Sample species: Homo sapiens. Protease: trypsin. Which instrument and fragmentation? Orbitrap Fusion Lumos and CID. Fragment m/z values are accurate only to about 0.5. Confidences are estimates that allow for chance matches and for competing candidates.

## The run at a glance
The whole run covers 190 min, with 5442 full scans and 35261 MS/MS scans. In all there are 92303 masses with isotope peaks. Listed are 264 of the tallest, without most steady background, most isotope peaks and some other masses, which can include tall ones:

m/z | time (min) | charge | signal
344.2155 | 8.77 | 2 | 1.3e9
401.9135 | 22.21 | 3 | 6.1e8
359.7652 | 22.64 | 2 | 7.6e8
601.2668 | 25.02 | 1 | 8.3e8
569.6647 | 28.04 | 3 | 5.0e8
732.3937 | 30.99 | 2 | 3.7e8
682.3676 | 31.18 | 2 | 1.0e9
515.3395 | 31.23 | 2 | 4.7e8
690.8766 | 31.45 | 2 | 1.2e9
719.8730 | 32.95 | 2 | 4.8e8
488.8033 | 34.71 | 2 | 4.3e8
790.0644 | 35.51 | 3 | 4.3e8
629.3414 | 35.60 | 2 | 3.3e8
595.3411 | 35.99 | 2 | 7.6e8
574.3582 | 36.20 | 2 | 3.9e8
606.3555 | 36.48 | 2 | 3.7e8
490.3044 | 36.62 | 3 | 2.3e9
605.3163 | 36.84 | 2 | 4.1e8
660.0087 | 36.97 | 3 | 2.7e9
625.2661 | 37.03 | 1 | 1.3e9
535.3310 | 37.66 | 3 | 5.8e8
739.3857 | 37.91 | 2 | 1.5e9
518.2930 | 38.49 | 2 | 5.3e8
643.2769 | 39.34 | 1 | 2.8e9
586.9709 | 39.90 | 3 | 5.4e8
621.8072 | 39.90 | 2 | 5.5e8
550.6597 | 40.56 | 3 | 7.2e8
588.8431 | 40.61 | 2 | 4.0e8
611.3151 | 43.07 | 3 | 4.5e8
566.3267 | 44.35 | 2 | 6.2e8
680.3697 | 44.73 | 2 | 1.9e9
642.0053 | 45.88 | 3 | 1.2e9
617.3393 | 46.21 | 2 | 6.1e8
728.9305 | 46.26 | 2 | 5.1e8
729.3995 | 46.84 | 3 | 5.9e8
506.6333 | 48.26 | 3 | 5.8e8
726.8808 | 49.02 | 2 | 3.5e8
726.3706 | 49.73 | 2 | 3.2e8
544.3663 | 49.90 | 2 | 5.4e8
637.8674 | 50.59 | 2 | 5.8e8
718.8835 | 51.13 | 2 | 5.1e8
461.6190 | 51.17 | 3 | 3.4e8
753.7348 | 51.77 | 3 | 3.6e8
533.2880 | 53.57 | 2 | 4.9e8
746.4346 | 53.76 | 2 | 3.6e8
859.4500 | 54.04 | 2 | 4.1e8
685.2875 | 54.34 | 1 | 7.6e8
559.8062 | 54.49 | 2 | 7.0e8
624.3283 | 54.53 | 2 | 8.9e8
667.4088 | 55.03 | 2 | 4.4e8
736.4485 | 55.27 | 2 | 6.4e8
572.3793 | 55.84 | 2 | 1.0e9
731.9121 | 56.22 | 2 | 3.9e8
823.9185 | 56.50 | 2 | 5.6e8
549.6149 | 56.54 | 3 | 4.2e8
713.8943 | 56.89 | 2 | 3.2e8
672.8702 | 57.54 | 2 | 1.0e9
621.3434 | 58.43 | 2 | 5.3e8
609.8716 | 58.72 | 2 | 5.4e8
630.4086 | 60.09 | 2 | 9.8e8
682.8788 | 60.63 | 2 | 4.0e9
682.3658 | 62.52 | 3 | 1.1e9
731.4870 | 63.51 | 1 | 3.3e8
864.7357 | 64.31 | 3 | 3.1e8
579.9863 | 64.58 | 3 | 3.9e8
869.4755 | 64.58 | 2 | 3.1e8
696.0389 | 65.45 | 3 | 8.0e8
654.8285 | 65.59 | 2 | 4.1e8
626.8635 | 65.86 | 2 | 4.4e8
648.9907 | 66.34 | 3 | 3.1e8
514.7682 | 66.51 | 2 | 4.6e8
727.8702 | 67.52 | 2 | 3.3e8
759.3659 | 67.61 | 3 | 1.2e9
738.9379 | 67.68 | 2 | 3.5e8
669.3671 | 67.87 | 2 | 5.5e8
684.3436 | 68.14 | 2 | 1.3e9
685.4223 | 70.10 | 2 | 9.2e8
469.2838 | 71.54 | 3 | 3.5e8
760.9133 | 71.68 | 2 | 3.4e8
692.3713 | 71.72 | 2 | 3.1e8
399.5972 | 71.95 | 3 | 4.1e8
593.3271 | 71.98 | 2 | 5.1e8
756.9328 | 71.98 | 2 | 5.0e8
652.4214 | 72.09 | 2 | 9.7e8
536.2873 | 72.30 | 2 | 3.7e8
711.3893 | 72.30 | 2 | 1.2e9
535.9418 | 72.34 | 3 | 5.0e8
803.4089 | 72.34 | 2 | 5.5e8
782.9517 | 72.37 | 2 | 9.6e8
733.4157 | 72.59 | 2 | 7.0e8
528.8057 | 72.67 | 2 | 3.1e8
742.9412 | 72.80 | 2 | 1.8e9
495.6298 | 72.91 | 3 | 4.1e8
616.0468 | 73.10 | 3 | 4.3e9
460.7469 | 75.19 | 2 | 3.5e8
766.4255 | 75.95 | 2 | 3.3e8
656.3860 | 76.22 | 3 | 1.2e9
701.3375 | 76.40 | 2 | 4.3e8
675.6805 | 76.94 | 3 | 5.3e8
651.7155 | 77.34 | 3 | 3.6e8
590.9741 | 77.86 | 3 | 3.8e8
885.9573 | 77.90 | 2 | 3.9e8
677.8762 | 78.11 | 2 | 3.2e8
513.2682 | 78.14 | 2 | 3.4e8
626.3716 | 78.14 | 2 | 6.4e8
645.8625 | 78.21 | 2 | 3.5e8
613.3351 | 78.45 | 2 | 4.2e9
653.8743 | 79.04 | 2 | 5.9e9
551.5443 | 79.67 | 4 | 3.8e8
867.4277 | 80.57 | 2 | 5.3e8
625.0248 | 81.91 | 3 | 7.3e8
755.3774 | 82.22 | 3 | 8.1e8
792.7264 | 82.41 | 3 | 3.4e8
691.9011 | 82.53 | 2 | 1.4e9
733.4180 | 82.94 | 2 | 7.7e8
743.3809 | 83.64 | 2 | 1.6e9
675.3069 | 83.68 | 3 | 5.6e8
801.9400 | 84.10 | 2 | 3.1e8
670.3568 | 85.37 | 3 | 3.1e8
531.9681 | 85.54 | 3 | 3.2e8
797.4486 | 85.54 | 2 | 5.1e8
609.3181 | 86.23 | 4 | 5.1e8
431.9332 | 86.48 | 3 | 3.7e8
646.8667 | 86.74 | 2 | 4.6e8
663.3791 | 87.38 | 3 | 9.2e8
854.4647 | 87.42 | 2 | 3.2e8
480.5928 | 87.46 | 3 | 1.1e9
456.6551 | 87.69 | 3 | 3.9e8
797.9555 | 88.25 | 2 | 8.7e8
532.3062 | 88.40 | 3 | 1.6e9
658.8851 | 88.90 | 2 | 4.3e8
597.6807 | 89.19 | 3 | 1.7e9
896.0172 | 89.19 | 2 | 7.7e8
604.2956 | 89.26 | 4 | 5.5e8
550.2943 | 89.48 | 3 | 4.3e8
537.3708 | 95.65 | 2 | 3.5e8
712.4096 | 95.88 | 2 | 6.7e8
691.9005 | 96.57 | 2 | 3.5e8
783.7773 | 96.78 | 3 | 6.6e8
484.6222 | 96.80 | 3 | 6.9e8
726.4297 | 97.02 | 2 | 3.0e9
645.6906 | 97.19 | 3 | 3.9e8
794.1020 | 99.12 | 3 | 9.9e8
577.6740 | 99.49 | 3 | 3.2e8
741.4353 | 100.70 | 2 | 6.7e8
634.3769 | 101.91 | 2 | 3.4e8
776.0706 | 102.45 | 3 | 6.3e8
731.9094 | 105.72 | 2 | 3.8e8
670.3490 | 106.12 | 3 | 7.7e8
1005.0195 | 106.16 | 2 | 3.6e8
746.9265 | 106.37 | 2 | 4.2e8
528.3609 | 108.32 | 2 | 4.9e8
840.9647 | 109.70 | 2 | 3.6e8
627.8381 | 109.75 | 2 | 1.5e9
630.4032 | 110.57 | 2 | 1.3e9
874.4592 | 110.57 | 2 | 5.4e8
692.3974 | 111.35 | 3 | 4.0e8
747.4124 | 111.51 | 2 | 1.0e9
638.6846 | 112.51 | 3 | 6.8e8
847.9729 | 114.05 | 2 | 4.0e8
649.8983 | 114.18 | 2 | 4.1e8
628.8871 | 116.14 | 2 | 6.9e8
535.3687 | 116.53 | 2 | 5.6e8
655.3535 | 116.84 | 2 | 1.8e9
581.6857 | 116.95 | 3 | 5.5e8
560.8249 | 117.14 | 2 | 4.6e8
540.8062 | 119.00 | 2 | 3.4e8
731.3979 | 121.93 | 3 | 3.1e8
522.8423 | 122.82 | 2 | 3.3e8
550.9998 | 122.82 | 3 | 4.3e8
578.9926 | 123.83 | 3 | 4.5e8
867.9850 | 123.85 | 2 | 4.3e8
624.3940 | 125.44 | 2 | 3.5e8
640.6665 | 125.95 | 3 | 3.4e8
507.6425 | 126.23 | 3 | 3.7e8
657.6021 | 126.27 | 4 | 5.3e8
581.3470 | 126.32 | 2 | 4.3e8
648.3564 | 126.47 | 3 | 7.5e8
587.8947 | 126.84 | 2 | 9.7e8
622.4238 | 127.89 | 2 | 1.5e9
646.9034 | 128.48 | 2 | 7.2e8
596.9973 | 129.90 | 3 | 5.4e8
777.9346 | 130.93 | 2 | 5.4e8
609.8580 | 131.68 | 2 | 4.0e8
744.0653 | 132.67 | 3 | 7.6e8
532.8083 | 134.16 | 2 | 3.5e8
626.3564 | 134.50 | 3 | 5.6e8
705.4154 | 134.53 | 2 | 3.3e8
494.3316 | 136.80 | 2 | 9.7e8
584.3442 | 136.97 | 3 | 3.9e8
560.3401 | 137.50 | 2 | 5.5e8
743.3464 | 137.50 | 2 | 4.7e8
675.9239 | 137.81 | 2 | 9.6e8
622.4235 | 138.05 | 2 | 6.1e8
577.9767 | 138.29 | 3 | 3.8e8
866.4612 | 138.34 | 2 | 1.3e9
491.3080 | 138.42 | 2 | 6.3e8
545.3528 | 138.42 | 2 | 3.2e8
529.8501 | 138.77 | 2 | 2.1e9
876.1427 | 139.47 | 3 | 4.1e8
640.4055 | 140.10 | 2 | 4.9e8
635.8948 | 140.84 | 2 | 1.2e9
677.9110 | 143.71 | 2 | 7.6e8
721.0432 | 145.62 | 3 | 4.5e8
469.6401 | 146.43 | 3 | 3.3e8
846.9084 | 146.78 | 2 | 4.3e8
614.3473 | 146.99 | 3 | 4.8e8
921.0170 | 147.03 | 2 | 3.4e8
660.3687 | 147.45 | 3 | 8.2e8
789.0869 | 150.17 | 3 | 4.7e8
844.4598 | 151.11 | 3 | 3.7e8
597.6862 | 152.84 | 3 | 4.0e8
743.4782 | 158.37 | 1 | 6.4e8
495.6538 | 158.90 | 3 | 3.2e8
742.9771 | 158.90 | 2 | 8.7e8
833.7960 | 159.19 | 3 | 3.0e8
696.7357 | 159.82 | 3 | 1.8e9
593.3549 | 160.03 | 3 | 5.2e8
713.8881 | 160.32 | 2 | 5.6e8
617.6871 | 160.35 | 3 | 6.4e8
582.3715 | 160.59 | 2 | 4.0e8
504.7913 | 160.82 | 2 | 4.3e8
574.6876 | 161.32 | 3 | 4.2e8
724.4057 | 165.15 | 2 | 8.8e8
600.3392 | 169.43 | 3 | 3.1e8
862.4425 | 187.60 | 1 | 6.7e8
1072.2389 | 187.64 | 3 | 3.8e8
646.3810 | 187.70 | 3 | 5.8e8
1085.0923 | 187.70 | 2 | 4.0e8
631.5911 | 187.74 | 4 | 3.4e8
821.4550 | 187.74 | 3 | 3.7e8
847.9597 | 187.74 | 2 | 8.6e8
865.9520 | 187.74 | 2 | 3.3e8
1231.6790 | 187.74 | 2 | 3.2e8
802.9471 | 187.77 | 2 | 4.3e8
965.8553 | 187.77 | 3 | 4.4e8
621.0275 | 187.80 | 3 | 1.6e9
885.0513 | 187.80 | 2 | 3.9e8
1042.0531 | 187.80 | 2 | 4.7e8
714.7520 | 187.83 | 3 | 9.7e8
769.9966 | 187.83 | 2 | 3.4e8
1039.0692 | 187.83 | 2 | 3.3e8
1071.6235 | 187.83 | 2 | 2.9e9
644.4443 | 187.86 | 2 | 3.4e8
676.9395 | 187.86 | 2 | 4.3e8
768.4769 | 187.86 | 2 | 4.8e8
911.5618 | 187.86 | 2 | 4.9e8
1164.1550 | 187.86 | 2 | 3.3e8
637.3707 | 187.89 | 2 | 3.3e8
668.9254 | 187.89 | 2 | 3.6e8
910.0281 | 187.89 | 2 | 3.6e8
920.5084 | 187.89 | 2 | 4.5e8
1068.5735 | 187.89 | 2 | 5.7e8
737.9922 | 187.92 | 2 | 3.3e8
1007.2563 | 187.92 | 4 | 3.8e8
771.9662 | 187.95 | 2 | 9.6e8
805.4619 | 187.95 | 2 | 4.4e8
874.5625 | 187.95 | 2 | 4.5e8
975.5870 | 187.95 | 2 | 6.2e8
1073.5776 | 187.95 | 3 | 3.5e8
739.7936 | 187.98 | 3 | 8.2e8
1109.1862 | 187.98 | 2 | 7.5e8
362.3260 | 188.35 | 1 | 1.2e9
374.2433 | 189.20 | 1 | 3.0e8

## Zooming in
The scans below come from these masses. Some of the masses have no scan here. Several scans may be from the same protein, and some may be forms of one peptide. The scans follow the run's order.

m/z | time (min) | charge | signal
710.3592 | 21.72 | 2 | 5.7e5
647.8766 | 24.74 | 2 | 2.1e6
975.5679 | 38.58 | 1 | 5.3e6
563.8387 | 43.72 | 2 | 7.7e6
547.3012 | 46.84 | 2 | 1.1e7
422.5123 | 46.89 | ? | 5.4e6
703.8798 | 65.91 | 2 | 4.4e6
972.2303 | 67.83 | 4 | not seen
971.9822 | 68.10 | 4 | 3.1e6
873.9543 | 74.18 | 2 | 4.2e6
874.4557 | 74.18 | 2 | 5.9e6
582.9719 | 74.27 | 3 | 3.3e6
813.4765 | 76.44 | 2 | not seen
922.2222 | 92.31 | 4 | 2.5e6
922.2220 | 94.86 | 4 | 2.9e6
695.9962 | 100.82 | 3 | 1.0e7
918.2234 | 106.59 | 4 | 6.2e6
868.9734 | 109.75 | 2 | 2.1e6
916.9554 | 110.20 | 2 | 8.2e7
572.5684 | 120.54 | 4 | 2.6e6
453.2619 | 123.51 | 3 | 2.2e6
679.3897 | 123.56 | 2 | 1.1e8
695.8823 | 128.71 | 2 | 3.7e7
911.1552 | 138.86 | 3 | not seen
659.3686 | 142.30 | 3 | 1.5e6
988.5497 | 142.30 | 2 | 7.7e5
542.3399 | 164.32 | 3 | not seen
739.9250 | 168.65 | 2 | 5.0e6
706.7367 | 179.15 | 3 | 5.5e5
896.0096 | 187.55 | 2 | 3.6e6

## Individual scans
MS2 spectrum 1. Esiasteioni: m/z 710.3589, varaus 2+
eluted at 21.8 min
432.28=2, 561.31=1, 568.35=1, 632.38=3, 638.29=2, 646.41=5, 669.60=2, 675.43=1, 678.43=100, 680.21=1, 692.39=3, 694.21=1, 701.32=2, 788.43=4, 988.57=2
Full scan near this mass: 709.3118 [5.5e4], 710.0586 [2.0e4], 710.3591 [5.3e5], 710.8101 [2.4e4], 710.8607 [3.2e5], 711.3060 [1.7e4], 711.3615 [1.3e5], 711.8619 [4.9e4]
Top candidate: (tmt)-SDENIPGGVM(ox)R
Probability correct: 90%
Explained peaks: 632.38 (y6), 988.57 (y9 +ENI), 432.28 (b2 +(tmt)-SD), 561.31 (b3 +E), 788.43 (b5 +NI), 701.32 (prec-H2O++)

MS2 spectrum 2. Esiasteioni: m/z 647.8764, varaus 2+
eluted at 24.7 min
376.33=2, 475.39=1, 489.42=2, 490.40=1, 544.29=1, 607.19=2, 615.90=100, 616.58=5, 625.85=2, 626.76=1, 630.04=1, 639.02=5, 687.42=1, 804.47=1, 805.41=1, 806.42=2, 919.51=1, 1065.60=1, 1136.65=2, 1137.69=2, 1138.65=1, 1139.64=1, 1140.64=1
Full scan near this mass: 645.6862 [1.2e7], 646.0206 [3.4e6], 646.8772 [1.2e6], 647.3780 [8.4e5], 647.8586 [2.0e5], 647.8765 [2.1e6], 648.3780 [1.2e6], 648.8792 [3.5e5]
Top candidate: (tmt)-NTVM(ox)EVK(tmt)
Probability correct: 90%
Explained peaks: 376.33 (y1 +K(tmt)), 475.39 (y2 +V), 919.51 (b6), 639.02 (prec-H2O++)

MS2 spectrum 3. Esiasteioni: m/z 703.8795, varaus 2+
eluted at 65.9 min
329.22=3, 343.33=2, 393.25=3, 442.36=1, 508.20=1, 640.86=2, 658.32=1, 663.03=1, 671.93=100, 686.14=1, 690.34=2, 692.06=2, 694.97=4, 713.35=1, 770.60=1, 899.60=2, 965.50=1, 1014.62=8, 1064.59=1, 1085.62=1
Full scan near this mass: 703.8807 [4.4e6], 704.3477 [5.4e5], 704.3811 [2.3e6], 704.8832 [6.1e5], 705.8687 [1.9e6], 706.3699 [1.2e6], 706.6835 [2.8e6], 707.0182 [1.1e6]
Top candidate: (tmt)-LVSQIEDAM(ox)R
Probability correct: 99%
Explained peaks: 393.25 (y3 +AM(ox)R), 343.33 (b1 +(tmt)-L), 442.36 (b2 +V), 899.60 (b6), 1014.62 (b7 +D), 1085.62 (b8 +A), 694.97 (prec-H2O++)

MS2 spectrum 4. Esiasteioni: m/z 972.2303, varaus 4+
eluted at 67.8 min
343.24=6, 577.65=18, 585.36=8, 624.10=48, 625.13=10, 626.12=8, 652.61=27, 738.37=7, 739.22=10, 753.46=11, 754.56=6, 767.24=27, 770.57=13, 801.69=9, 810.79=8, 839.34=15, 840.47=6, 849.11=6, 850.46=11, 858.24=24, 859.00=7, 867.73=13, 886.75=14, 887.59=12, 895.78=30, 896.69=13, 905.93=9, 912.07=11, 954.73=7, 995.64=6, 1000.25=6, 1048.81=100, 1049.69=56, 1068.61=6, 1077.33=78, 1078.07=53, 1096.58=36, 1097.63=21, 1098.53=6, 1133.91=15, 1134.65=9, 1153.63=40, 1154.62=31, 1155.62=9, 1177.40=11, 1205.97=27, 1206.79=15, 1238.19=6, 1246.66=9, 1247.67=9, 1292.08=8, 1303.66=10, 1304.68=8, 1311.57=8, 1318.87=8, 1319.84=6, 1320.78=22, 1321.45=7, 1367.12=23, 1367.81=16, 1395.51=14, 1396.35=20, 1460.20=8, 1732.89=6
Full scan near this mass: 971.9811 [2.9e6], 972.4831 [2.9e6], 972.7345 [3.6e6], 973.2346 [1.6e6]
Top candidate: (tmt)-GPPGSQSQQGPPQGSLGPPPQGGMQ(deam)GPPGPQGQQNPAR
Probability correct: 60%
Other candidates: (tmt)-GPPGSQSQQGPPQGSLGPPPQ(deam)GGMQGPPGPQGQQNPAR (10%); (tmt)-GPPGSQSQQGPPQGSLGPPPQGGMQGPPGPQ(deam)GQQNPAR (5%)
Explained peaks (best match): 343.24 (y3 +PAR), 585.36 (y5 +QN), 770.57 (y7 +GQ), 995.64 (y9 +PQ), 1246.66 (y12 +PPG), 624.10 (y12++), 1303.66 (y13 +G), 652.61 (y13++), 839.34 (y17++), 1048.81 (y21++), 1077.33 (y22++ +G), 1177.40 (y24++ +SL), 1205.97 (y25++ +G), 1318.87 (y27++ +PQ), 1367.12 (y28++ +P), 1395.51 (y29++ +G), 753.46 (b6), 1096.58 (b9 +SQQ), 1153.63 (b10 +G), 738.37 (b13++ +PPQ), 1732.89 (b16 +GSL), 1292.08 (b25++), 1320.78 (b26++ +G), 1311.57 (b26-H2O++), 810.79 (y16++ or b15++), 1133.91 (b22++ or y23++), 754.56 (b6 isotope), 1097.63 (b9 isotope), 1154.62 (b10 isotope), 1247.67 (y12 isotope), 1304.68 (y13 isotope)

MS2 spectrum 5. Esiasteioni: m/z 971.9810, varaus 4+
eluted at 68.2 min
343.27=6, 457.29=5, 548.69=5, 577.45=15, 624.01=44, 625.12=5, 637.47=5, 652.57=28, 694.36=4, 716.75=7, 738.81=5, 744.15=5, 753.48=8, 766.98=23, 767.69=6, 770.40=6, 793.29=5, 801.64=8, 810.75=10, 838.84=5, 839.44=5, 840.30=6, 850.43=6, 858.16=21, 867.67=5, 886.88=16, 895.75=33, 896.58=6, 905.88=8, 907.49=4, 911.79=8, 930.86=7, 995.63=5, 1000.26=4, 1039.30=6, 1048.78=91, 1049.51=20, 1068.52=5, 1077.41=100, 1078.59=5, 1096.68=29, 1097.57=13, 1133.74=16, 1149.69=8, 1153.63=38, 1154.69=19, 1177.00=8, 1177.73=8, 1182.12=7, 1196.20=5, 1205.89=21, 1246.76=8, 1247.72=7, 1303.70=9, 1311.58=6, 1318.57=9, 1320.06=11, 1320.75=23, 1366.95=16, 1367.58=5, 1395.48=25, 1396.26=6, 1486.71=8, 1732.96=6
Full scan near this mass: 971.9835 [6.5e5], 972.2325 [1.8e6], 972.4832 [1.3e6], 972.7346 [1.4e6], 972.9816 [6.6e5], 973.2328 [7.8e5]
Top candidate: (tmt)-GPPGSQSQQGPPQGSLGPPPQGGMQGPPGPQGQQNPAR
Probability correct: 99%
Explained peaks: 343.27 (y3 +PAR), 457.29 (y4 +N), 770.40 (y7 +GQQ), 995.63 (y9 +PQ), 1149.69 (y11 +PG), 1246.76 (y12 +P), 624.01 (y12++), 1303.70 (y13 +G), 652.57 (y13++), 1000.26 (y20++), 1048.78 (y21++ +P), 1077.41 (y22++ +G), 1177.00 (y24++ +SL), 1205.89 (y25++ +G), 1318.57 (y27++ +PQ), 1366.95 (y28++ +P), 1395.48 (y29++ +G), 753.48 (b6), 840.30 (b7 +S), 1096.68 (b9 +QQ), 1153.63 (b10 +G), 577.45 (b10++), 766.98 (b14++), 1732.96 (b16 +SL), 895.75 (b17++ +G), 1320.06 (b26++), 810.75 (y16++ or b15++), 1133.74 (y23++ or b22++), 1097.57 (b9 isotope), 1154.69 (b10 isotope), 1247.72 (y12 isotope)

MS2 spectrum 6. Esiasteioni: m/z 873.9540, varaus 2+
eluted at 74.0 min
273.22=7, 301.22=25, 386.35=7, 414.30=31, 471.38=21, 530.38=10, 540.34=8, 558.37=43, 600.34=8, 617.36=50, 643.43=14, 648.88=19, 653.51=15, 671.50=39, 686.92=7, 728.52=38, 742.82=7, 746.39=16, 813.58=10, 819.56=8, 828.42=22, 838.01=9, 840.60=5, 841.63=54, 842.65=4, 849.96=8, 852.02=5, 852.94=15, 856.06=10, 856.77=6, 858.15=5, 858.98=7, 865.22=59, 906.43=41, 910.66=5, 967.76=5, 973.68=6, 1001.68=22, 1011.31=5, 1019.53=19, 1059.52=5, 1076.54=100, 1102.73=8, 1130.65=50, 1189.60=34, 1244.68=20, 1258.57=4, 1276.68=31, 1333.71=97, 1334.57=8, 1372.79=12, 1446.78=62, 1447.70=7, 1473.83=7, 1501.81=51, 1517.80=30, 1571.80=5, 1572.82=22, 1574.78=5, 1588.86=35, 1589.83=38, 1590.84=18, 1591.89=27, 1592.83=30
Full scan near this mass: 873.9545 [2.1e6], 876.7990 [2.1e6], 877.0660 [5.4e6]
Top candidate: (tmt)-ALGSLGLC(cam)ENQEAR
Probability correct: 99%
Explained peaks: 617.36 (y5), 746.39 (y6 +E), 906.43 (y7 +C(cam)), 1019.53 (y8 +L), 1076.54 (y9 +G), 1189.60 (y10 +L), 1276.68 (y11 +S), 1333.71 (y12 +G), 1446.78 (y13 +L), 301.22 (b1 +(tmt)-A), 414.30 (b2 +L), 471.38 (b3 +G), 558.37 (b4 +S), 671.50 (b5 +L), 728.52 (b6 +G), 841.63 (b7 +L), 1001.68 (b8 +C(cam)), 1130.65 (b9 +E), 1244.68 (b10 +N), 1372.79 (b11 +Q), 1501.81 (b12 +E), 1572.82 (b13 +A), 600.34 (y5-NH3), 1059.52 (y9-NH3), 1258.57 (y11-H2O), 540.34 (b4-H2O), 653.51 (b5-H2O), 273.22 (a1), 386.35 (a2), 530.38 (a4), 643.43 (a5), 813.58 (a7), 973.68 (a8), 1102.73 (a9), 1473.83 (a12), 865.22 (prec-H2O++), 842.65 (b7 isotope), 1334.57 (y12 isotope), 1447.70 (y13 isotope)

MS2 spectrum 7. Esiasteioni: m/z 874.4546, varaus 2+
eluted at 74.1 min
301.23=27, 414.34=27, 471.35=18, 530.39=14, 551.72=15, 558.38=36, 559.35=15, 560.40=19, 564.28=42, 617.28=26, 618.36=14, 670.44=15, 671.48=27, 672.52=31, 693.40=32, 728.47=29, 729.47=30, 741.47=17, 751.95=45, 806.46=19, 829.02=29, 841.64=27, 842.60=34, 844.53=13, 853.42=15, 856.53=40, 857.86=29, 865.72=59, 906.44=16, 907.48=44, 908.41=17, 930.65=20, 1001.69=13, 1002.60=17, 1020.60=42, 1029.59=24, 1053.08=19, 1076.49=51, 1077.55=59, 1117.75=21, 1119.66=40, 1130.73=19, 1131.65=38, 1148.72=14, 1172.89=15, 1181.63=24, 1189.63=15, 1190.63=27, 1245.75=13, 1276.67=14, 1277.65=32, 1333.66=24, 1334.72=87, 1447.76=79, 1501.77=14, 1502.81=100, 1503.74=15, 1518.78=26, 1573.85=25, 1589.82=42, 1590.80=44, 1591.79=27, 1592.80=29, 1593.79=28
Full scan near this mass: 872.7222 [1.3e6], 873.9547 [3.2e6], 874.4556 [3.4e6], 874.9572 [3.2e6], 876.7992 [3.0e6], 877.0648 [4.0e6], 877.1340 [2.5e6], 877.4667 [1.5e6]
Compared with scan 6, the neutral mass is about 1.00 Da heavier. Recurring here: that scan's b2, b3, b4, b5, b6, b7, b8 and b9.
Top candidate: (tmt)-ALGSLGLC(cam)EN(deam)QEAR
Probability correct: 80%
Other candidates: (tmt)-ALGSLGLC(cam)ENQ(deam)EAR (5%)
Explained peaks (best match): 618.36 (y5), 907.48 (y7 +C(cam)E), 1020.60 (y8 +L), 1077.55 (y9 +G), 1190.63 (y10 +L), 1277.65 (y11 +S), 1334.72 (y12 +G), 1447.76 (y13 +L), 301.23 (b1 +(tmt)-A), 414.34 (b2 +L), 471.35 (b3 +G), 558.38 (b4 +S), 671.48 (b5 +L), 728.47 (b6 +G), 841.64 (b7 +L), 1001.69 (b8 +C(cam)), 1130.73 (b9 +E), 1245.75 (b10 +N(deam)), 1502.81 (b12 +QE), 1573.85 (b13 +A), 530.39 (a4), 865.72 (prec-H2O++), 559.35 (b4 isotope), 908.41 (y7 isotope), 1503.74 (b12 isotope)

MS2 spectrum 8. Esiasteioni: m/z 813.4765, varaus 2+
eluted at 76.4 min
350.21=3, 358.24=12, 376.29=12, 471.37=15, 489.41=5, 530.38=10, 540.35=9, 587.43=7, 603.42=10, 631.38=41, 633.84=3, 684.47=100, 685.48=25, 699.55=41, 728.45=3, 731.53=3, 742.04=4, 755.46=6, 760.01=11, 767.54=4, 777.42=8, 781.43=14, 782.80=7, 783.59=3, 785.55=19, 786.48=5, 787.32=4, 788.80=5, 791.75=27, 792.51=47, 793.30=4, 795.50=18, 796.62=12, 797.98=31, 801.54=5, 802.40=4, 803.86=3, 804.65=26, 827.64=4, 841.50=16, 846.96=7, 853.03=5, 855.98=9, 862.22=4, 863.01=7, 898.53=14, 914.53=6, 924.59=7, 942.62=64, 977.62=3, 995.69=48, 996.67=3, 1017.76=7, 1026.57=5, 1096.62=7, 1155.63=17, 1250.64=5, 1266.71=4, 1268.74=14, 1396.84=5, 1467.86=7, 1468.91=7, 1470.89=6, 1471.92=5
Top candidate: (tmt)-QLC(cam)PLTPGPGK(tmt)
Probability correct: 99%
Explained peaks: 376.29 (y1 +K(tmt)), 530.38 (y3 +PG), 587.43 (y4 +G), 684.47 (y5 +P), 785.55 (y6 +T), 898.53 (y7 +L), 995.69 (y8 +P), 1155.63 (y9 +C(cam)), 1268.74 (y10 +L), 358.24 (b1 +(tmt)-Q), 471.37 (b2 +L), 631.38 (b3 +C(cam)), 728.45 (b4 +P), 841.50 (b5 +L), 942.62 (b6 +T), 1096.62 (b8 +PG), 767.54 (y6-H2O), 977.62 (y8-H2O), 924.59 (b6-H2O), 603.42 (a3), 914.53 (a6), 804.65 (prec-H2O++), 685.48 (y5 isotope), 786.48 (y6 isotope), 996.67 (y8 isotope)

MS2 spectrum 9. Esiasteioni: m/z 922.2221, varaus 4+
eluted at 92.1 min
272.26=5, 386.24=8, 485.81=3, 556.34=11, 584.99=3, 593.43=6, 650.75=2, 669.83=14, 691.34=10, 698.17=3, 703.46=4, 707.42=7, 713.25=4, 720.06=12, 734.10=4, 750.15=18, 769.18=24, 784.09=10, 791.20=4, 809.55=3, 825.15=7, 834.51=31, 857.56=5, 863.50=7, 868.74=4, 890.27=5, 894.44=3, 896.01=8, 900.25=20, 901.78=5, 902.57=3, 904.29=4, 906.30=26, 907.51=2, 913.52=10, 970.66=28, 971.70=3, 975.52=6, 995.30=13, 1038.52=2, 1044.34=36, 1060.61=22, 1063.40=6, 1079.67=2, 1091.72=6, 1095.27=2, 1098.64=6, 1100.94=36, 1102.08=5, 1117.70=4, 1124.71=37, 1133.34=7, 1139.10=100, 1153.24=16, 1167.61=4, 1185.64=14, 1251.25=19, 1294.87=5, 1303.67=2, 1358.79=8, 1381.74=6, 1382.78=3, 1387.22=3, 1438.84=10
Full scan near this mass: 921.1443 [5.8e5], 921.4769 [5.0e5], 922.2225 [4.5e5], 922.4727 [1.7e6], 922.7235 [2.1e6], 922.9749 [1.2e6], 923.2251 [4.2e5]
Top candidate: (tmt)-GMQGPPHPHGIQGGPGSQGIQGPVSQGPLM(ox)GLNPR
Probability correct: 99%
Explained peaks: 272.26 (y2 +PR), 386.24 (y3 +N), 556.34 (y5 +GL), 703.46 (y6 +M(ox)), 913.52 (y8 +PL), 970.66 (y9 +G), 485.81 (y9++), 1098.64 (y10 +Q), 1185.64 (y11 +S), 593.43 (y11++), 1381.74 (y13 +PV), 691.34 (y13++), 1438.84 (y14 +G), 720.06 (y14++), 784.09 (y15++ +Q), 734.10 (b12++), 975.52 (b18++), 1060.61 (b20++ +GI), 1124.71 (b21++ +Q), 750.15 (b21+++), 1153.24 (b22++ +G), 769.18 (b22+++), 1251.25 (b24++ +PV), 834.51 (b24+++), 1294.87 (b25++ +S), 1358.79 (b26++ +Q), 906.30 (b26+++), 1387.22 (b27++ +G), 1044.34 (b30+++ +PLM(ox)), 1100.94 (b32+++ +GL), 1139.10 (b33+++ +N), 1167.61 (y11-H2O), 669.83 (b11++ or b19+++), 995.30 (b19-H2O++ or b29+++), 971.70 (y9 isotope), 1382.78 (y13 isotope)

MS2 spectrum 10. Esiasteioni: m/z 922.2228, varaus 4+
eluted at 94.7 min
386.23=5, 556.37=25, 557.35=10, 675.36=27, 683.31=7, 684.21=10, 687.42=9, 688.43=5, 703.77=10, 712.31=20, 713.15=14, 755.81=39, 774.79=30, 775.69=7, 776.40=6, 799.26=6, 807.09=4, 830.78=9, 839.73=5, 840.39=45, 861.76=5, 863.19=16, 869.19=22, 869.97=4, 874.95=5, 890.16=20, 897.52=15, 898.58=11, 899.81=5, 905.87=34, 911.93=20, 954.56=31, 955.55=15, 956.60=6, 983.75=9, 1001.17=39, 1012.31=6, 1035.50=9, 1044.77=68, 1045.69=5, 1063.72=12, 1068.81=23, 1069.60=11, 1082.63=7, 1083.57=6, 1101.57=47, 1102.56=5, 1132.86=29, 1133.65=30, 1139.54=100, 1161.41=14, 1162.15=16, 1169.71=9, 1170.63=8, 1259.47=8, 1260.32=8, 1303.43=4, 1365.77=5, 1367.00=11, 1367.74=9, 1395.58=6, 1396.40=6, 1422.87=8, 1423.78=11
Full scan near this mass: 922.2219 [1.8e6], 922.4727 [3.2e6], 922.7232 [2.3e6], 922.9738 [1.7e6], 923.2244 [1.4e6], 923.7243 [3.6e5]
Top candidate: (tmt)-GM(ox)QGPPHPHGIQGGPGSQGIQGPVSQGPLMGLNPR
Probability correct: 90%
Explained peaks: 386.23 (y3 +NPR), 556.37 (y5 +GL), 687.42 (y6 +M), 897.52 (y8 +PL), 954.56 (y9 +G), 1082.63 (y10 +Q), 1169.71 (y11 +S), 1365.77 (y13 +PV), 683.31 (y13++), 1422.87 (y14 +G), 983.75 (b18++), 1012.31 (b19++ +G), 675.36 (b19+++), 1068.81 (b20++ +I), 1132.86 (b21++ +Q), 755.81 (b21+++), 1161.41 (b22++ +G), 774.79 (b22+++), 1259.47 (b24++ +PV), 869.19 (b25+++ +S), 1367.00 (b26++ +Q), 557.35 (y5 isotope), 955.55 (y9 isotope), 1083.57 (y10 isotope), 1170.63 (y11 isotope)

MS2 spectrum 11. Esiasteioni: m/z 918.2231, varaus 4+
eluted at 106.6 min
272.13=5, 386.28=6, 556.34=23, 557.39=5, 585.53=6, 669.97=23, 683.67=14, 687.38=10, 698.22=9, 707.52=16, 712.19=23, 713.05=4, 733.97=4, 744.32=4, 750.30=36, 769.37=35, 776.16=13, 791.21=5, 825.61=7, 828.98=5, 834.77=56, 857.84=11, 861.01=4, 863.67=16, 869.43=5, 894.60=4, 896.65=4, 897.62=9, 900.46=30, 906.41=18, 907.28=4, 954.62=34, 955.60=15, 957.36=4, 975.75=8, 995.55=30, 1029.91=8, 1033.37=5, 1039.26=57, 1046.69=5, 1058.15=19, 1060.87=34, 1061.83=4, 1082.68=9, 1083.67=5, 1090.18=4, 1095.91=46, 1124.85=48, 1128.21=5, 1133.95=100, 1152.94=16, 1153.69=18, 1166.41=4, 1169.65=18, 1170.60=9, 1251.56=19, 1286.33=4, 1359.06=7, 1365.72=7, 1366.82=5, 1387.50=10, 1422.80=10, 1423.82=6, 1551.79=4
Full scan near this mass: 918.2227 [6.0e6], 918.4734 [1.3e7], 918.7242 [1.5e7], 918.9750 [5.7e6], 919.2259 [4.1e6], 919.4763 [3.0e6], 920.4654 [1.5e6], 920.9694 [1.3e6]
Against scan 9, the neutral mass is about 16.00 Da lighter. Shared peaks include scan 9's b22++, b22+++, b24+++, b26++, b27++, y2, y3 and y5. Moved by the same mass, divided by the ion's charge: scan 9's b30+++ to 1039.26, b32+++ to 1095.91, b33+++ to 1133.95, y6 to 687.38, y8 to 897.62.
Top candidate: (tmt)-GMQGPPHPHGIQGGPGSQGIQGPVSQGPLMGLNPR
Probability correct: 99%
Explained peaks: 272.13 (y2 +PR), 386.28 (y3 +N), 556.34 (y5 +GL), 687.38 (y6 +M), 897.62 (y8 +PL), 954.62 (y9 +G), 1082.68 (y10 +Q), 1169.65 (y11 +S), 1365.72 (y13 +PV), 683.67 (y13++), 1422.80 (y14 +G), 712.19 (y14++), 776.16 (y15++ +Q), 861.01 (y17++ +GI), 733.97 (b12++), 791.21 (b14++ +GG), 975.75 (b18++), 1060.87 (b20++ +GI), 707.52 (b20+++), 1124.85 (b21++ +Q), 750.30 (b21+++), 1152.94 (b22++ +G), 769.37 (b22+++), 834.77 (b24+++ +PV), 863.67 (b25+++ +S), 1359.06 (b26++ +Q), 1387.50 (b27++ +G), 1039.26 (b30+++ +PLM), 1058.15 (b31+++ +G), 1095.91 (b32+++ +L), 1133.95 (b33+++ +N), 669.97 (b11++ or b19+++), 906.41 (b26+++ or a7), 557.39 (y5 isotope), 955.60 (y9 isotope), 1083.67 (y10 isotope), 1170.60 (y11 isotope), 1366.82 (y13 isotope), 1423.82 (y14 isotope)

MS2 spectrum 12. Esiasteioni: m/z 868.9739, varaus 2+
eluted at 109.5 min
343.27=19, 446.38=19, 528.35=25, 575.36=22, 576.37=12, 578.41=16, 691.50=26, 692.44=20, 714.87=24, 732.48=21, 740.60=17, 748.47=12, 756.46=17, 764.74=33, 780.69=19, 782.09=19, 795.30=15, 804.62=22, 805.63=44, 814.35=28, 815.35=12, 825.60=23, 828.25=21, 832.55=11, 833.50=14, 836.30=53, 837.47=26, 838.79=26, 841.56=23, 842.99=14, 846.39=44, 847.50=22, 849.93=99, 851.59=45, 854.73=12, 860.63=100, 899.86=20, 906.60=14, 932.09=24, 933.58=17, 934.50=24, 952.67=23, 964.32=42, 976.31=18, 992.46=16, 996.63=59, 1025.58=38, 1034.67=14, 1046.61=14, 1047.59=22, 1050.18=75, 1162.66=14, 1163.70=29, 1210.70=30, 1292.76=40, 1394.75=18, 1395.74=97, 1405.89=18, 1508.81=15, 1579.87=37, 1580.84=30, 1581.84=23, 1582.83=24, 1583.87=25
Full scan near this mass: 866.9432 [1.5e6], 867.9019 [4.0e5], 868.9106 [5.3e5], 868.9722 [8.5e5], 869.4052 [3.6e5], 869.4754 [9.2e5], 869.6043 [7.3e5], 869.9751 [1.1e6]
Top candidate: (tmt)-IGQYLTQEELSAR
Probability correct: 85%
Explained peaks: 446.38 (y4), 575.36 (y5 +E), 832.55 (y7 +QE), 933.58 (y8 +T), 1046.61 (y9 +L), 1394.75 (y12 +GQY), 343.27 (b1 +(tmt)-I), 528.35 (b3 +GQ), 691.50 (b4 +Y), 804.62 (b5 +L), 1162.66 (b8 +TQE), 814.35 (y7-H2O), 815.35 (y7-H2O isotope)

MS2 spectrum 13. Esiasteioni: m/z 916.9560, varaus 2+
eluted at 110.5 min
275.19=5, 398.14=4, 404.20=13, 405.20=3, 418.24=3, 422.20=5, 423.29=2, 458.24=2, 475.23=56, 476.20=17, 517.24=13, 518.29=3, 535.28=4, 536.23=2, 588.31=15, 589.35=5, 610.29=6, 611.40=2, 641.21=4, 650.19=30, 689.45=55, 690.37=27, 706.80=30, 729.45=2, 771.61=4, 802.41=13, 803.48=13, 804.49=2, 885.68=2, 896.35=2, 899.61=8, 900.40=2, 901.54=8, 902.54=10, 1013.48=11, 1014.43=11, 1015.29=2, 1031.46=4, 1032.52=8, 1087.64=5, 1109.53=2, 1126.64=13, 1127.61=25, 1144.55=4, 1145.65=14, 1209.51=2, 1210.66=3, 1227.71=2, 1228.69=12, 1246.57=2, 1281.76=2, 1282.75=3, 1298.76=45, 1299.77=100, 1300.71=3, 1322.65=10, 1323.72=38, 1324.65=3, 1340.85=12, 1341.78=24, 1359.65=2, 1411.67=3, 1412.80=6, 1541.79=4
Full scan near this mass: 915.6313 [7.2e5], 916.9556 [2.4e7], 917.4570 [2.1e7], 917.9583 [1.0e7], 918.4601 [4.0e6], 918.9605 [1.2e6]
Top candidate: none found

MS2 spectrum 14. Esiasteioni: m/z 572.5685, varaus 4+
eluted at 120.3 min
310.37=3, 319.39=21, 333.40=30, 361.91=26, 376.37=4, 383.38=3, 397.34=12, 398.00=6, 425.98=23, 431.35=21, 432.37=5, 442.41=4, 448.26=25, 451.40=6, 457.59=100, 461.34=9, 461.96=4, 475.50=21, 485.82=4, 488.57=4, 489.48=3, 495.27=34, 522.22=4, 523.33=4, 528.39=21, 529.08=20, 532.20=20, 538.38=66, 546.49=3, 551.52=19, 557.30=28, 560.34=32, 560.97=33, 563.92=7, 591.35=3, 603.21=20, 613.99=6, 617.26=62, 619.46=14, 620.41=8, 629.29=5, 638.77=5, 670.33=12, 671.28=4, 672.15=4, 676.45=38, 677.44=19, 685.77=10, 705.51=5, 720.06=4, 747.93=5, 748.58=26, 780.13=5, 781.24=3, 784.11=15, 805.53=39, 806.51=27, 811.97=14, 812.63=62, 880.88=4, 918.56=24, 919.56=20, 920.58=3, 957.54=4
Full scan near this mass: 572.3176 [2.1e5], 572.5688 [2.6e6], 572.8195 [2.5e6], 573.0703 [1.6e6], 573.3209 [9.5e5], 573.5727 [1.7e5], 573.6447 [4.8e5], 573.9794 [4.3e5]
Top candidate: (tmt)-SGGPHGAGVLGLHLEGPFISR
Probability correct: 99%
Explained peaks: 619.46 (y5), 310.37 (y5++), 676.45 (y6 +G), 805.53 (y7 +E), 918.56 (y8 +L), 747.93 (y14++), 811.97 (y16++ +GA), 431.35 (b3 +(tmt)-SGG), 528.39 (b4 +P), 333.40 (b5++ +H), 361.91 (b6++ +G), 397.34 (b7++ +A), 425.98 (b8++ +G), 475.50 (b9++ +V), 560.34 (b11++ +LG), 617.26 (b12++ +L), 685.77 (b13++ +H), 457.59 (b13+++), 495.27 (b14+++ +L), 538.38 (b15+++ +E), 557.30 (b16+++ +G), 551.52 (b11-H2O++), 532.20 (b10++ or b15-H2O+++), 670.33 (y12++ or b19-H2O+++), 432.37 (b3 isotope), 677.44 (y6 isotope)

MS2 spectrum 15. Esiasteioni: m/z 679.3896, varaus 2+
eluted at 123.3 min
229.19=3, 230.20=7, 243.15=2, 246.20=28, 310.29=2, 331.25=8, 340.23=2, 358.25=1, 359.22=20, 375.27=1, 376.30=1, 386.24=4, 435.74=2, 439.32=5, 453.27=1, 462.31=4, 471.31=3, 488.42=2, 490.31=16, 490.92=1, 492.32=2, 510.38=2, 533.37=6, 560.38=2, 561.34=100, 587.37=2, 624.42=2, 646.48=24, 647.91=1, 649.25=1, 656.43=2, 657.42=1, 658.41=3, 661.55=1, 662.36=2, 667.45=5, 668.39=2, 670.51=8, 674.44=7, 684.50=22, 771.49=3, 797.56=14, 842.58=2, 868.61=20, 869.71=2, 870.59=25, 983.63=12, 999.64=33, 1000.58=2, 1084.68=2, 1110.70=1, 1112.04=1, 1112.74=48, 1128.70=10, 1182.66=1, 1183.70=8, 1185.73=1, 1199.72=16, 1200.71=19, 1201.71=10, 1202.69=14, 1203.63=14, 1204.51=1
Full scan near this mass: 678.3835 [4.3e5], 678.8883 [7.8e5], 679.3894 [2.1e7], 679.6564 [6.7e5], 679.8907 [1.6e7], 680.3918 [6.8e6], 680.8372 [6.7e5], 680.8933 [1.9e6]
Top candidate: (tmt)-EMAIPVLEAR
Probability correct: 99%
Explained peaks: 246.20 (y2 +AR), 375.27 (y3 +E), 488.42 (y4 +L), 684.50 (y6 +PV), 797.56 (y7 +I), 868.61 (y8 +A), 999.64 (y9 +M), 359.22 (b1 +(tmt)-E), 490.31 (b2 +M), 561.34 (b3 +A), 674.44 (b4 +I), 771.49 (b5 +P), 870.59 (b6 +V), 983.63 (b7 +L), 1112.74 (b8 +E), 1183.70 (b9 +A), 229.19 (y2-NH3), 471.31 (y4-NH3), 667.45 (y6-NH3), 656.43 (b4-H2O), 331.25 (a1), 462.31 (a2), 533.37 (a3), 646.48 (a4), 670.51 (prec-H2O++), 657.42 (b4-H2O isotope), 668.39 (y6-NH3 isotope), 869.71 (y8 isotope), 1000.58 (y9 isotope)

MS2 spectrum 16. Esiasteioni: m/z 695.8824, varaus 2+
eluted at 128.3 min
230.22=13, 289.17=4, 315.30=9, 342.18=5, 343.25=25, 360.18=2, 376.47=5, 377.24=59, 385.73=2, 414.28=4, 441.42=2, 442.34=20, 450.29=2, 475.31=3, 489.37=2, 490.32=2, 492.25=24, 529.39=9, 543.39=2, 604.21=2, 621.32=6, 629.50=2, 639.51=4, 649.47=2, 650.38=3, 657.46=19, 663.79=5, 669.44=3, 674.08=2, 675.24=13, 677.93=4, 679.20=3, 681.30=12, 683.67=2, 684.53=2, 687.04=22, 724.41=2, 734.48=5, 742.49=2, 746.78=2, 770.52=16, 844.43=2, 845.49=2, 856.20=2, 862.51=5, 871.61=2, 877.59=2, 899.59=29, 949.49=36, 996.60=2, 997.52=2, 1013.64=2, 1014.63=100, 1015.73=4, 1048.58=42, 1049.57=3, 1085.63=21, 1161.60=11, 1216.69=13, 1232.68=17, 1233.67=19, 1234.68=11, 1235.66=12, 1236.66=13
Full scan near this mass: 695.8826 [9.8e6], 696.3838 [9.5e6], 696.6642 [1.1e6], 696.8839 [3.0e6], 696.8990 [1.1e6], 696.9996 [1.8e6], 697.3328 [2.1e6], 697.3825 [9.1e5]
Relative to scan 3, this peptide measures about 15.99 Da lighter. Shared peaks include scan 3's b1, b2, b6, b7 and b8. Shifted by that mass: that scan's y3 to 377.24.
Top candidate: (tmt)-LVSQIEDAMR
Probability correct: 99%
Explained peaks: 377.24 (y3 +AMR), 492.25 (y4 +D), 621.32 (y5 +E), 734.48 (y6 +I), 862.51 (y7 +Q), 949.49 (y8 +S), 1048.58 (y9 +V), 343.25 (b1 +(tmt)-L), 442.34 (b2 +V), 529.39 (b3 +S), 657.46 (b4 +Q), 770.52 (b5 +I), 899.59 (b6 +E), 1014.63 (b7 +D), 1085.63 (b8 +A), 1216.69 (b9 +M), 289.17 (y2-NH3), 360.18 (y3-NH3), 844.43 (y7-H2O), 845.49 (y7-NH3), 639.51 (b4-H2O), 996.60 (b7-H2O), 997.52 (b7-NH3), 315.30 (a1), 414.28 (a2), 629.50 (a4), 742.49 (a5), 687.04 (prec-H2O++), 1015.73 (b7 isotope), 1049.57 (y9 isotope)

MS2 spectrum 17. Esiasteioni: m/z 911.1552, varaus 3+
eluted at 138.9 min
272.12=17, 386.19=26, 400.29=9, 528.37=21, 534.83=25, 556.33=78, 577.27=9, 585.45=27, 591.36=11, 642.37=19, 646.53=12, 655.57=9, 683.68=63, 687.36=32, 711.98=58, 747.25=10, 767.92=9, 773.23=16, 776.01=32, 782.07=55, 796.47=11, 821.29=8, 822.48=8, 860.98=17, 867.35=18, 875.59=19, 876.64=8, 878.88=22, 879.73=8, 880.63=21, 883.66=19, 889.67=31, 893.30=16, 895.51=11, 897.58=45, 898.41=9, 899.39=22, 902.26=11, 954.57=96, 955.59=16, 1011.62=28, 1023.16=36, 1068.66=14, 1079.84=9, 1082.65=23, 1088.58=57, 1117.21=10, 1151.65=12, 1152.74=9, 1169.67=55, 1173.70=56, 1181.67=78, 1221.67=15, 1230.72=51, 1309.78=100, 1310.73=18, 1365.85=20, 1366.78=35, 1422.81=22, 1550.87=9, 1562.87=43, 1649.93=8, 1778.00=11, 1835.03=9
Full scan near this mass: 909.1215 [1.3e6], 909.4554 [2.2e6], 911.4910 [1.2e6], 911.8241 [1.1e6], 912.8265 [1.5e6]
Relative to scan 11, this peptide measures about 938.42 Da lighter. Recurring here: that scan's y10, y11, y13, y13++, y14, y14++, y15++ and y17++. Moved by the same mass, divided by the ion's charge: scan 11's b20++ to 591.36 (b11++ here), b21++ to 655.57 (b12++ here), b26++ to 889.67 (b17++ here).
Top candidate: (tmt)-GIQGGPGSQGIQGPVSQGPLMGLNPR
Probability correct: 99%
Explained peaks: 272.12 (y2 +PR), 386.19 (y3 +N), 556.33 (y5 +GL), 687.36 (y6 +M), 897.58 (y8 +PL), 954.57 (y9 +G), 1082.65 (y10 +Q), 1169.67 (y11 +S), 1365.85 (y13 +PV), 683.68 (y13++), 1422.81 (y14 +G), 711.98 (y14++), 1550.87 (y15 +Q), 776.01 (y15++), 860.98 (y17++ +GI), 400.29 (b2 +(tmt)-GI), 528.37 (b3 +Q), 585.45 (b4 +G), 642.37 (b5 +G), 796.47 (b7 +PG), 883.66 (b8 +S), 1011.62 (b9 +Q), 1068.66 (b10 +G), 534.83 (b10++), 1181.67 (b11 +I), 591.36 (b11++), 1309.78 (b12 +Q), 655.57 (b12++), 1366.78 (b13 +G), 1562.87 (b15 +PV), 782.07 (b15++), 1649.93 (b16 +S), 1778.00 (b17 +Q), 889.67 (b17++), 1835.03 (b18 +G), 1023.16 (b20++ +PL), 1088.58 (b21++ +M), 1117.21 (b22++ +G), 1173.70 (b23++ +L), 1230.72 (b24++ +N), 1151.65 (y11-H2O), 773.23 (b15-H2O++), 1079.84 (b21-H2O++), 1221.67 (b24-H2O++), 898.41 (y8 isotope), 955.59 (y9 isotope), 1152.74 (y11-H2O isotope), 1310.73 (b12 isotope)

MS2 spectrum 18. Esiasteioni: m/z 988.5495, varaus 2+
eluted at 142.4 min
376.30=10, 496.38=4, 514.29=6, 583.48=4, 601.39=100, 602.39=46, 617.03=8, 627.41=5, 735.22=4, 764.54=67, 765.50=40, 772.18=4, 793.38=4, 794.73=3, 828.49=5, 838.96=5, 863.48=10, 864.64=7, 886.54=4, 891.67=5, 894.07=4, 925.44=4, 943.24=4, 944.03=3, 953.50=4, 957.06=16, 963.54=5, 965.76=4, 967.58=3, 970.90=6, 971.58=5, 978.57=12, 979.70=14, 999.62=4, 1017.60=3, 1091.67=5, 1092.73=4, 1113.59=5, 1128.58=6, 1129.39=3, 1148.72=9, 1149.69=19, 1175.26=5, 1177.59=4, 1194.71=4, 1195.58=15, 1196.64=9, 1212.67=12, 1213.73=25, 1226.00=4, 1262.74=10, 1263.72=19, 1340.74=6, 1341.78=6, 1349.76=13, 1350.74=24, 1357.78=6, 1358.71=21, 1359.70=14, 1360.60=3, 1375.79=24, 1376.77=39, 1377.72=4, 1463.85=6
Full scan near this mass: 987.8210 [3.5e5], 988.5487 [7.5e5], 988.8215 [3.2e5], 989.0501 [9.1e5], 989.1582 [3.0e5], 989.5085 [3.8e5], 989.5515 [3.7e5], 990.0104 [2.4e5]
Top candidate: ITADLLSNGIDVYPQK(tmt)
Probability correct: 99%
Explained peaks: 376.30 (y1 +K(tmt)), 601.39 (y3 +PQ), 764.54 (y4 +Y), 863.48 (y5 +V), 978.57 (y6 +D), 1091.67 (y7 +I), 1148.72 (y8 +G), 1262.74 (y9 +N), 1349.76 (y10 +S), 514.29 (b5), 627.41 (b6 +L), 828.49 (b8 +SN), 1113.59 (b11 +GID), 1212.67 (b12 +V), 1375.79 (b13 +Y), 583.48 (y3-H2O), 496.38 (b5-H2O), 1194.71 (b12-H2O), 1195.58 (b12-NH3), 1357.78 (b13-H2O), 1358.71 (b13-NH3), 979.70 (prec-H2O++), 602.39 (y3 isotope), 765.50 (y4 isotope), 1092.73 (y7 isotope), 1196.64 (b12-NH3 isotope), 1359.70 (b13-NH3 isotope)

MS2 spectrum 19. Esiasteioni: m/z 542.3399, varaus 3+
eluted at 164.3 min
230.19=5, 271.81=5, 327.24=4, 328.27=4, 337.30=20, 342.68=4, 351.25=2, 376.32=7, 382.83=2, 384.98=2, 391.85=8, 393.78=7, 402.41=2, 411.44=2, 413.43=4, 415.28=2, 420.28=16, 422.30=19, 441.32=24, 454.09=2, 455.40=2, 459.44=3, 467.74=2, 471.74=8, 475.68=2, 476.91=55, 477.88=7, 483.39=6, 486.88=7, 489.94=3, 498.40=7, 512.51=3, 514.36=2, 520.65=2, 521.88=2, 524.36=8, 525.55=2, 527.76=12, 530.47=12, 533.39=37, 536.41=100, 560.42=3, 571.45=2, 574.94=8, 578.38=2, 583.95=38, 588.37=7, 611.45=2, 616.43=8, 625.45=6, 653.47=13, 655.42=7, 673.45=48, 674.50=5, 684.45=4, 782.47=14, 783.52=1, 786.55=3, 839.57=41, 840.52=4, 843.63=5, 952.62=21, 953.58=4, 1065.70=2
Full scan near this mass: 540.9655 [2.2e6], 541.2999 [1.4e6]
Top candidate: (tmt)-GPVGLEGLLTT(-h2o)K(tmt)
Probability correct: 85%
Explained peaks: 376.32 (y1 +K(tmt)), 459.44 (y2 +T(-h2o)), 230.19 (y2++), 560.42 (y3 +T), 673.45 (y4 +L), 337.30 (y4++), 786.55 (y5 +L), 393.78 (y5++), 843.63 (y6 +G), 422.30 (y6++), 486.88 (y7++ +E), 483.39 (b3 +(tmt)-GPV), 653.47 (b5 +GL), 782.47 (b6 +E), 391.85 (b6++), 839.57 (b7 +G), 420.28 (b7++), 952.62 (b8 +L), 476.91 (b8++), 1065.70 (b9 +L), 533.39 (b9++), 583.95 (b10++ +T), 441.32 (y2-H2O), 655.42 (y4-H2O), 524.36 (b9-H2O++), 574.94 (b10-H2O++), 616.43 (b11-H2O++), 536.41 (prec-H2O+++), 674.50 (y4 isotope), 783.52 (b6 isotope), 840.52 (b7 isotope), 953.58 (b8 isotope)

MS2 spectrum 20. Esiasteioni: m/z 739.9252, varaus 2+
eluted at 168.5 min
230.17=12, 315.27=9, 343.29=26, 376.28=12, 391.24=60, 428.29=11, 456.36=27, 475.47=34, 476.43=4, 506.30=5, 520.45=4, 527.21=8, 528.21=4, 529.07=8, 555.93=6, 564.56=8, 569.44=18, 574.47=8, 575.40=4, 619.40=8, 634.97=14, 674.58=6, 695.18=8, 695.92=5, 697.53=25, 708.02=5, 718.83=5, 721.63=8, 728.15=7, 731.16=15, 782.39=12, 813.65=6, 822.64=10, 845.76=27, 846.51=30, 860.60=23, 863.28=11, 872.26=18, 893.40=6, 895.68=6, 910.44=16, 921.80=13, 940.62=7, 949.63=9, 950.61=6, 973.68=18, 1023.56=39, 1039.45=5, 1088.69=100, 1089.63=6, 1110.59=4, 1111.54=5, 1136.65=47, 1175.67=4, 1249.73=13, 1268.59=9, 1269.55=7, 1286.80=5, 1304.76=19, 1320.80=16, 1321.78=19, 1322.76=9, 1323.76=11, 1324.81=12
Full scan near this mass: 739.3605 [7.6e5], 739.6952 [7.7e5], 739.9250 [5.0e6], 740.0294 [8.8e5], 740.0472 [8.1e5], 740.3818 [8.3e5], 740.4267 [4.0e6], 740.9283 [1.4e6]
Top candidate: (tmt)-LILQYLDSER
Probability correct: 99%
Explained peaks: 391.24 (y3 +SER), 506.30 (y4 +D), 619.40 (y5 +L), 782.39 (y6 +Y), 910.44 (y7 +Q), 1023.56 (y8 +L), 1136.65 (y9 +I), 343.29 (b1 +(tmt)-L), 456.36 (b2 +I), 569.44 (b3 +L), 697.53 (b4 +Q), 860.60 (b5 +Y), 973.68 (b6 +L), 1088.69 (b7 +D), 1175.67 (b8 +S), 1304.76 (b9 +E), 893.40 (y7-NH3), 1286.80 (b9-H2O), 315.27 (a1), 428.29 (a2), 731.16 (prec-H2O++), 1089.63 (b7 isotope)

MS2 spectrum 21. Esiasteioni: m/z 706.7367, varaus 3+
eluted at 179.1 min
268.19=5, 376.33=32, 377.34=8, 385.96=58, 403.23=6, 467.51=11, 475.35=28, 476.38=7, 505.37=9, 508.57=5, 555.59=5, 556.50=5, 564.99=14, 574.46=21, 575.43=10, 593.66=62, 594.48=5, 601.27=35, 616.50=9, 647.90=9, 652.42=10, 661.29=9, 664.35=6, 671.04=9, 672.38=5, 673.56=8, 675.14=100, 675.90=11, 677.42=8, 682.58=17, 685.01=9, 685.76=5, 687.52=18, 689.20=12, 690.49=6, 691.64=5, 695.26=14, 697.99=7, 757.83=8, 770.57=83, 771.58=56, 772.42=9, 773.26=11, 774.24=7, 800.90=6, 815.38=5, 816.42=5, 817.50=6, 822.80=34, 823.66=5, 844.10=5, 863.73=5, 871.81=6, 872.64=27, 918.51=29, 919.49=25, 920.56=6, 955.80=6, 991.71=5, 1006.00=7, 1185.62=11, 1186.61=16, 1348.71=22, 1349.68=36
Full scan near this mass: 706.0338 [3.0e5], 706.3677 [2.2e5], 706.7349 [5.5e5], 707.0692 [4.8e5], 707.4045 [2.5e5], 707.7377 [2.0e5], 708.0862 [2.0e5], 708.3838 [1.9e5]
Top candidate: (tmt)-MIDEAEPLGYPVVVK(tmt)
Probability correct: 99%
Explained peaks: 376.33 (y1 +K(tmt)), 475.35 (y2 +V), 574.46 (y3 +V), 673.56 (y4 +V), 770.57 (y5 +P), 385.96 (y5++), 467.51 (y6++ +Y), 601.27 (y9++ +PLG), 918.51 (b6), 508.57 (b7++ +P), 564.99 (b8++ +L), 1185.62 (b9 +G), 593.66 (b9++), 1348.71 (b10 +Y), 675.14 (b10++), 773.26 (b12++ +PV), 690.49 (a4), 822.80 (b13++ or y13++), 377.34 (y1 isotope), 476.38 (y2 isotope), 575.43 (y3 isotope)

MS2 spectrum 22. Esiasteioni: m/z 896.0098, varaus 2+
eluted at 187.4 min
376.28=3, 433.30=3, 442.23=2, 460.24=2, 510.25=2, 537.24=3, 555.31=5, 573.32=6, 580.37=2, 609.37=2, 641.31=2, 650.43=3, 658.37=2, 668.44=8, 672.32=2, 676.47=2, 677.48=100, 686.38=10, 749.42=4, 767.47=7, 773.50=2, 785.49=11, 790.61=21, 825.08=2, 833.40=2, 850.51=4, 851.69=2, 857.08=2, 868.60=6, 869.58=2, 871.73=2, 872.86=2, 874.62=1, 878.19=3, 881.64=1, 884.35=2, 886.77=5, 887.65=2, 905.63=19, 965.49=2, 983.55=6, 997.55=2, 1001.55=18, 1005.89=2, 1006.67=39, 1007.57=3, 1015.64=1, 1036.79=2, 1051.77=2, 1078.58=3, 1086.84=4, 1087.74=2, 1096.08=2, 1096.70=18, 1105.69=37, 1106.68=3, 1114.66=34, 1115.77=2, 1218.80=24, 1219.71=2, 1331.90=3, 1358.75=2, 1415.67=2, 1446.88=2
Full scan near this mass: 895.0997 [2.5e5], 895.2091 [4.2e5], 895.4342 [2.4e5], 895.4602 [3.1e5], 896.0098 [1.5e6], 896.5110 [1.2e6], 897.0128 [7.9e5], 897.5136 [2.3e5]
Top candidate: TGSVDIIVTDLPFGK(tmt)
Probability correct: 99%
Explained peaks: 376.28 (y1 +K(tmt)), 433.30 (y2 +G), 580.37 (y3 +F), 677.48 (y4 +P), 790.61 (y5 +L), 905.63 (y6 +D), 1006.67 (y7 +T), 1105.69 (y8 +V), 1218.80 (y9 +I), 1331.90 (y10 +I), 1446.88 (y11 +D), 573.32 (b6), 686.38 (b7 +I), 785.49 (b8 +V), 1001.55 (b10 +TD), 1114.66 (b11 +L), 1358.75 (b13 +PF), 555.31 (b6-H2O), 668.44 (b7-H2O), 767.47 (b8-H2O), 868.60 (b9-H2O), 983.55 (b10-H2O), 1096.70 (b11-H2O), 869.58 (b9-H2O isotope), 1007.57 (y7 isotope), 1106.68 (y8 isotope), 1115.77 (b11 isotope), 1219.71 (y9 isotope)

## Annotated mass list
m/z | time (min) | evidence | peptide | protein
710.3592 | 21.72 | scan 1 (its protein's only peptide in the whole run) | (tmt)-SDENIPGGVM(ox)R | CPD (rests on one peptide)
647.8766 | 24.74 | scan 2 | (tmt)-NTVM(ox)EVK(tmt) | WDR33
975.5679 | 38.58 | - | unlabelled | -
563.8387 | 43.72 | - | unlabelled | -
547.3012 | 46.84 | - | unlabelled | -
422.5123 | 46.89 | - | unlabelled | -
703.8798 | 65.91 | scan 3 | (tmt)-LVSQIEDAM(ox)R | MED15
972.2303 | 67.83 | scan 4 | (tmt)-GPPGSQSQQGPPQGSLGPPPQGGMQ(deam)GPPGPQGQQNPAR (uncertain) | WDR33, if the peptide is right
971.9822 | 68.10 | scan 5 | (tmt)-GPPGSQSQQGPPQGSLGPPPQGGMQGPPGPQGQQNPAR | WDR33
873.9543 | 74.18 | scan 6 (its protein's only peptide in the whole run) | (tmt)-ALGSLGLC(cam)ENQEAR | ZNF696 (rests on one peptide)
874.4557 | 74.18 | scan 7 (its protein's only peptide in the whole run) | (tmt)-ALGSLGLC(cam)EN(deam)QEAR (uncertain) | ZNF696 (rests on one peptide)
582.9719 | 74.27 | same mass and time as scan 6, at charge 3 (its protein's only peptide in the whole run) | (tmt)-ALGSLGLC(cam)ENQEAR | ZNF696 (rests on one peptide)
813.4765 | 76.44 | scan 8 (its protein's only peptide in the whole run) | (tmt)-QLC(cam)PLTPGPGK(tmt) | C2CD2L (rests on one peptide)
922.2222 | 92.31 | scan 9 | (tmt)-GMQGPPHPHGIQGGPGSQGIQGPVSQGPLM(ox)GLNPR | WDR33
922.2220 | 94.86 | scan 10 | (tmt)-GM(ox)QGPPHPHGIQGGPGSQGIQGPVSQGPLMGLNPR | WDR33
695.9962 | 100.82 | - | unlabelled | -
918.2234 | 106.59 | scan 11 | (tmt)-GMQGPPHPHGIQGGPGSQGIQGPVSQGPLMGLNPR | WDR33
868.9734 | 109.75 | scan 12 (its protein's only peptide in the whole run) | (tmt)-IGQYLTQEELSAR | CCDC97 (rests on one peptide)
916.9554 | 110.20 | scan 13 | unlabelled | -
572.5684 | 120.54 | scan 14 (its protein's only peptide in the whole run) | (tmt)-SGGPHGAGVLGLHLEGPFISR | AMDHD2 (rests on one peptide)
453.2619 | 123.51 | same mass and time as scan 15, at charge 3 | (tmt)-EMAIPVLEAR | ALDH18A1
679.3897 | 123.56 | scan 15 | (tmt)-EMAIPVLEAR | ALDH18A1
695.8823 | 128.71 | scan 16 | (tmt)-LVSQIEDAMR | MED15
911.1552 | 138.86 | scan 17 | (tmt)-GIQGGPGSQGIQGPVSQGPLMGLNPR | WDR33
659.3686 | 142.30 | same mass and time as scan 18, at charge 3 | ITADLLSNGIDVYPQK(tmt) | SEPTIN9
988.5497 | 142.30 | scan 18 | ITADLLSNGIDVYPQK(tmt) | SEPTIN9
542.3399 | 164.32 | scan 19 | (tmt)-GPVGLEGLLTT(-h2o)K(tmt) | ALDH18A1
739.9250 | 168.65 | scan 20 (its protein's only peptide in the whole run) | (tmt)-LILQYLDSER | RAD51B (rests on one peptide)
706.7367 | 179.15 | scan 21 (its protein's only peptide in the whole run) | (tmt)-MIDEAEPLGYPVVVK(tmt) | RIMKLA (rests on one peptide)
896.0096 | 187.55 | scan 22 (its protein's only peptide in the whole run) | TGSVDIIVTDLPFGK(tmt) | THUMPD3 (rests on one peptide)

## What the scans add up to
- Scans 2, 5, 9, 10, 11 and 17: 4 peptides of pre-mRNA 3' end processing protein WDR33 (WDR33, Q9C0J8). These scans cover residues 289-295, 748-782 and 854-891 of its 1336 residues. Scan 4 may belong here too.
- Scans 15 and 19: 2 peptides of Delta-1-pyrroline-5-carboxylate synthase (ALDH18A1, P54886). These scans cover residues 150-159 and 750-761 of its 795 residues.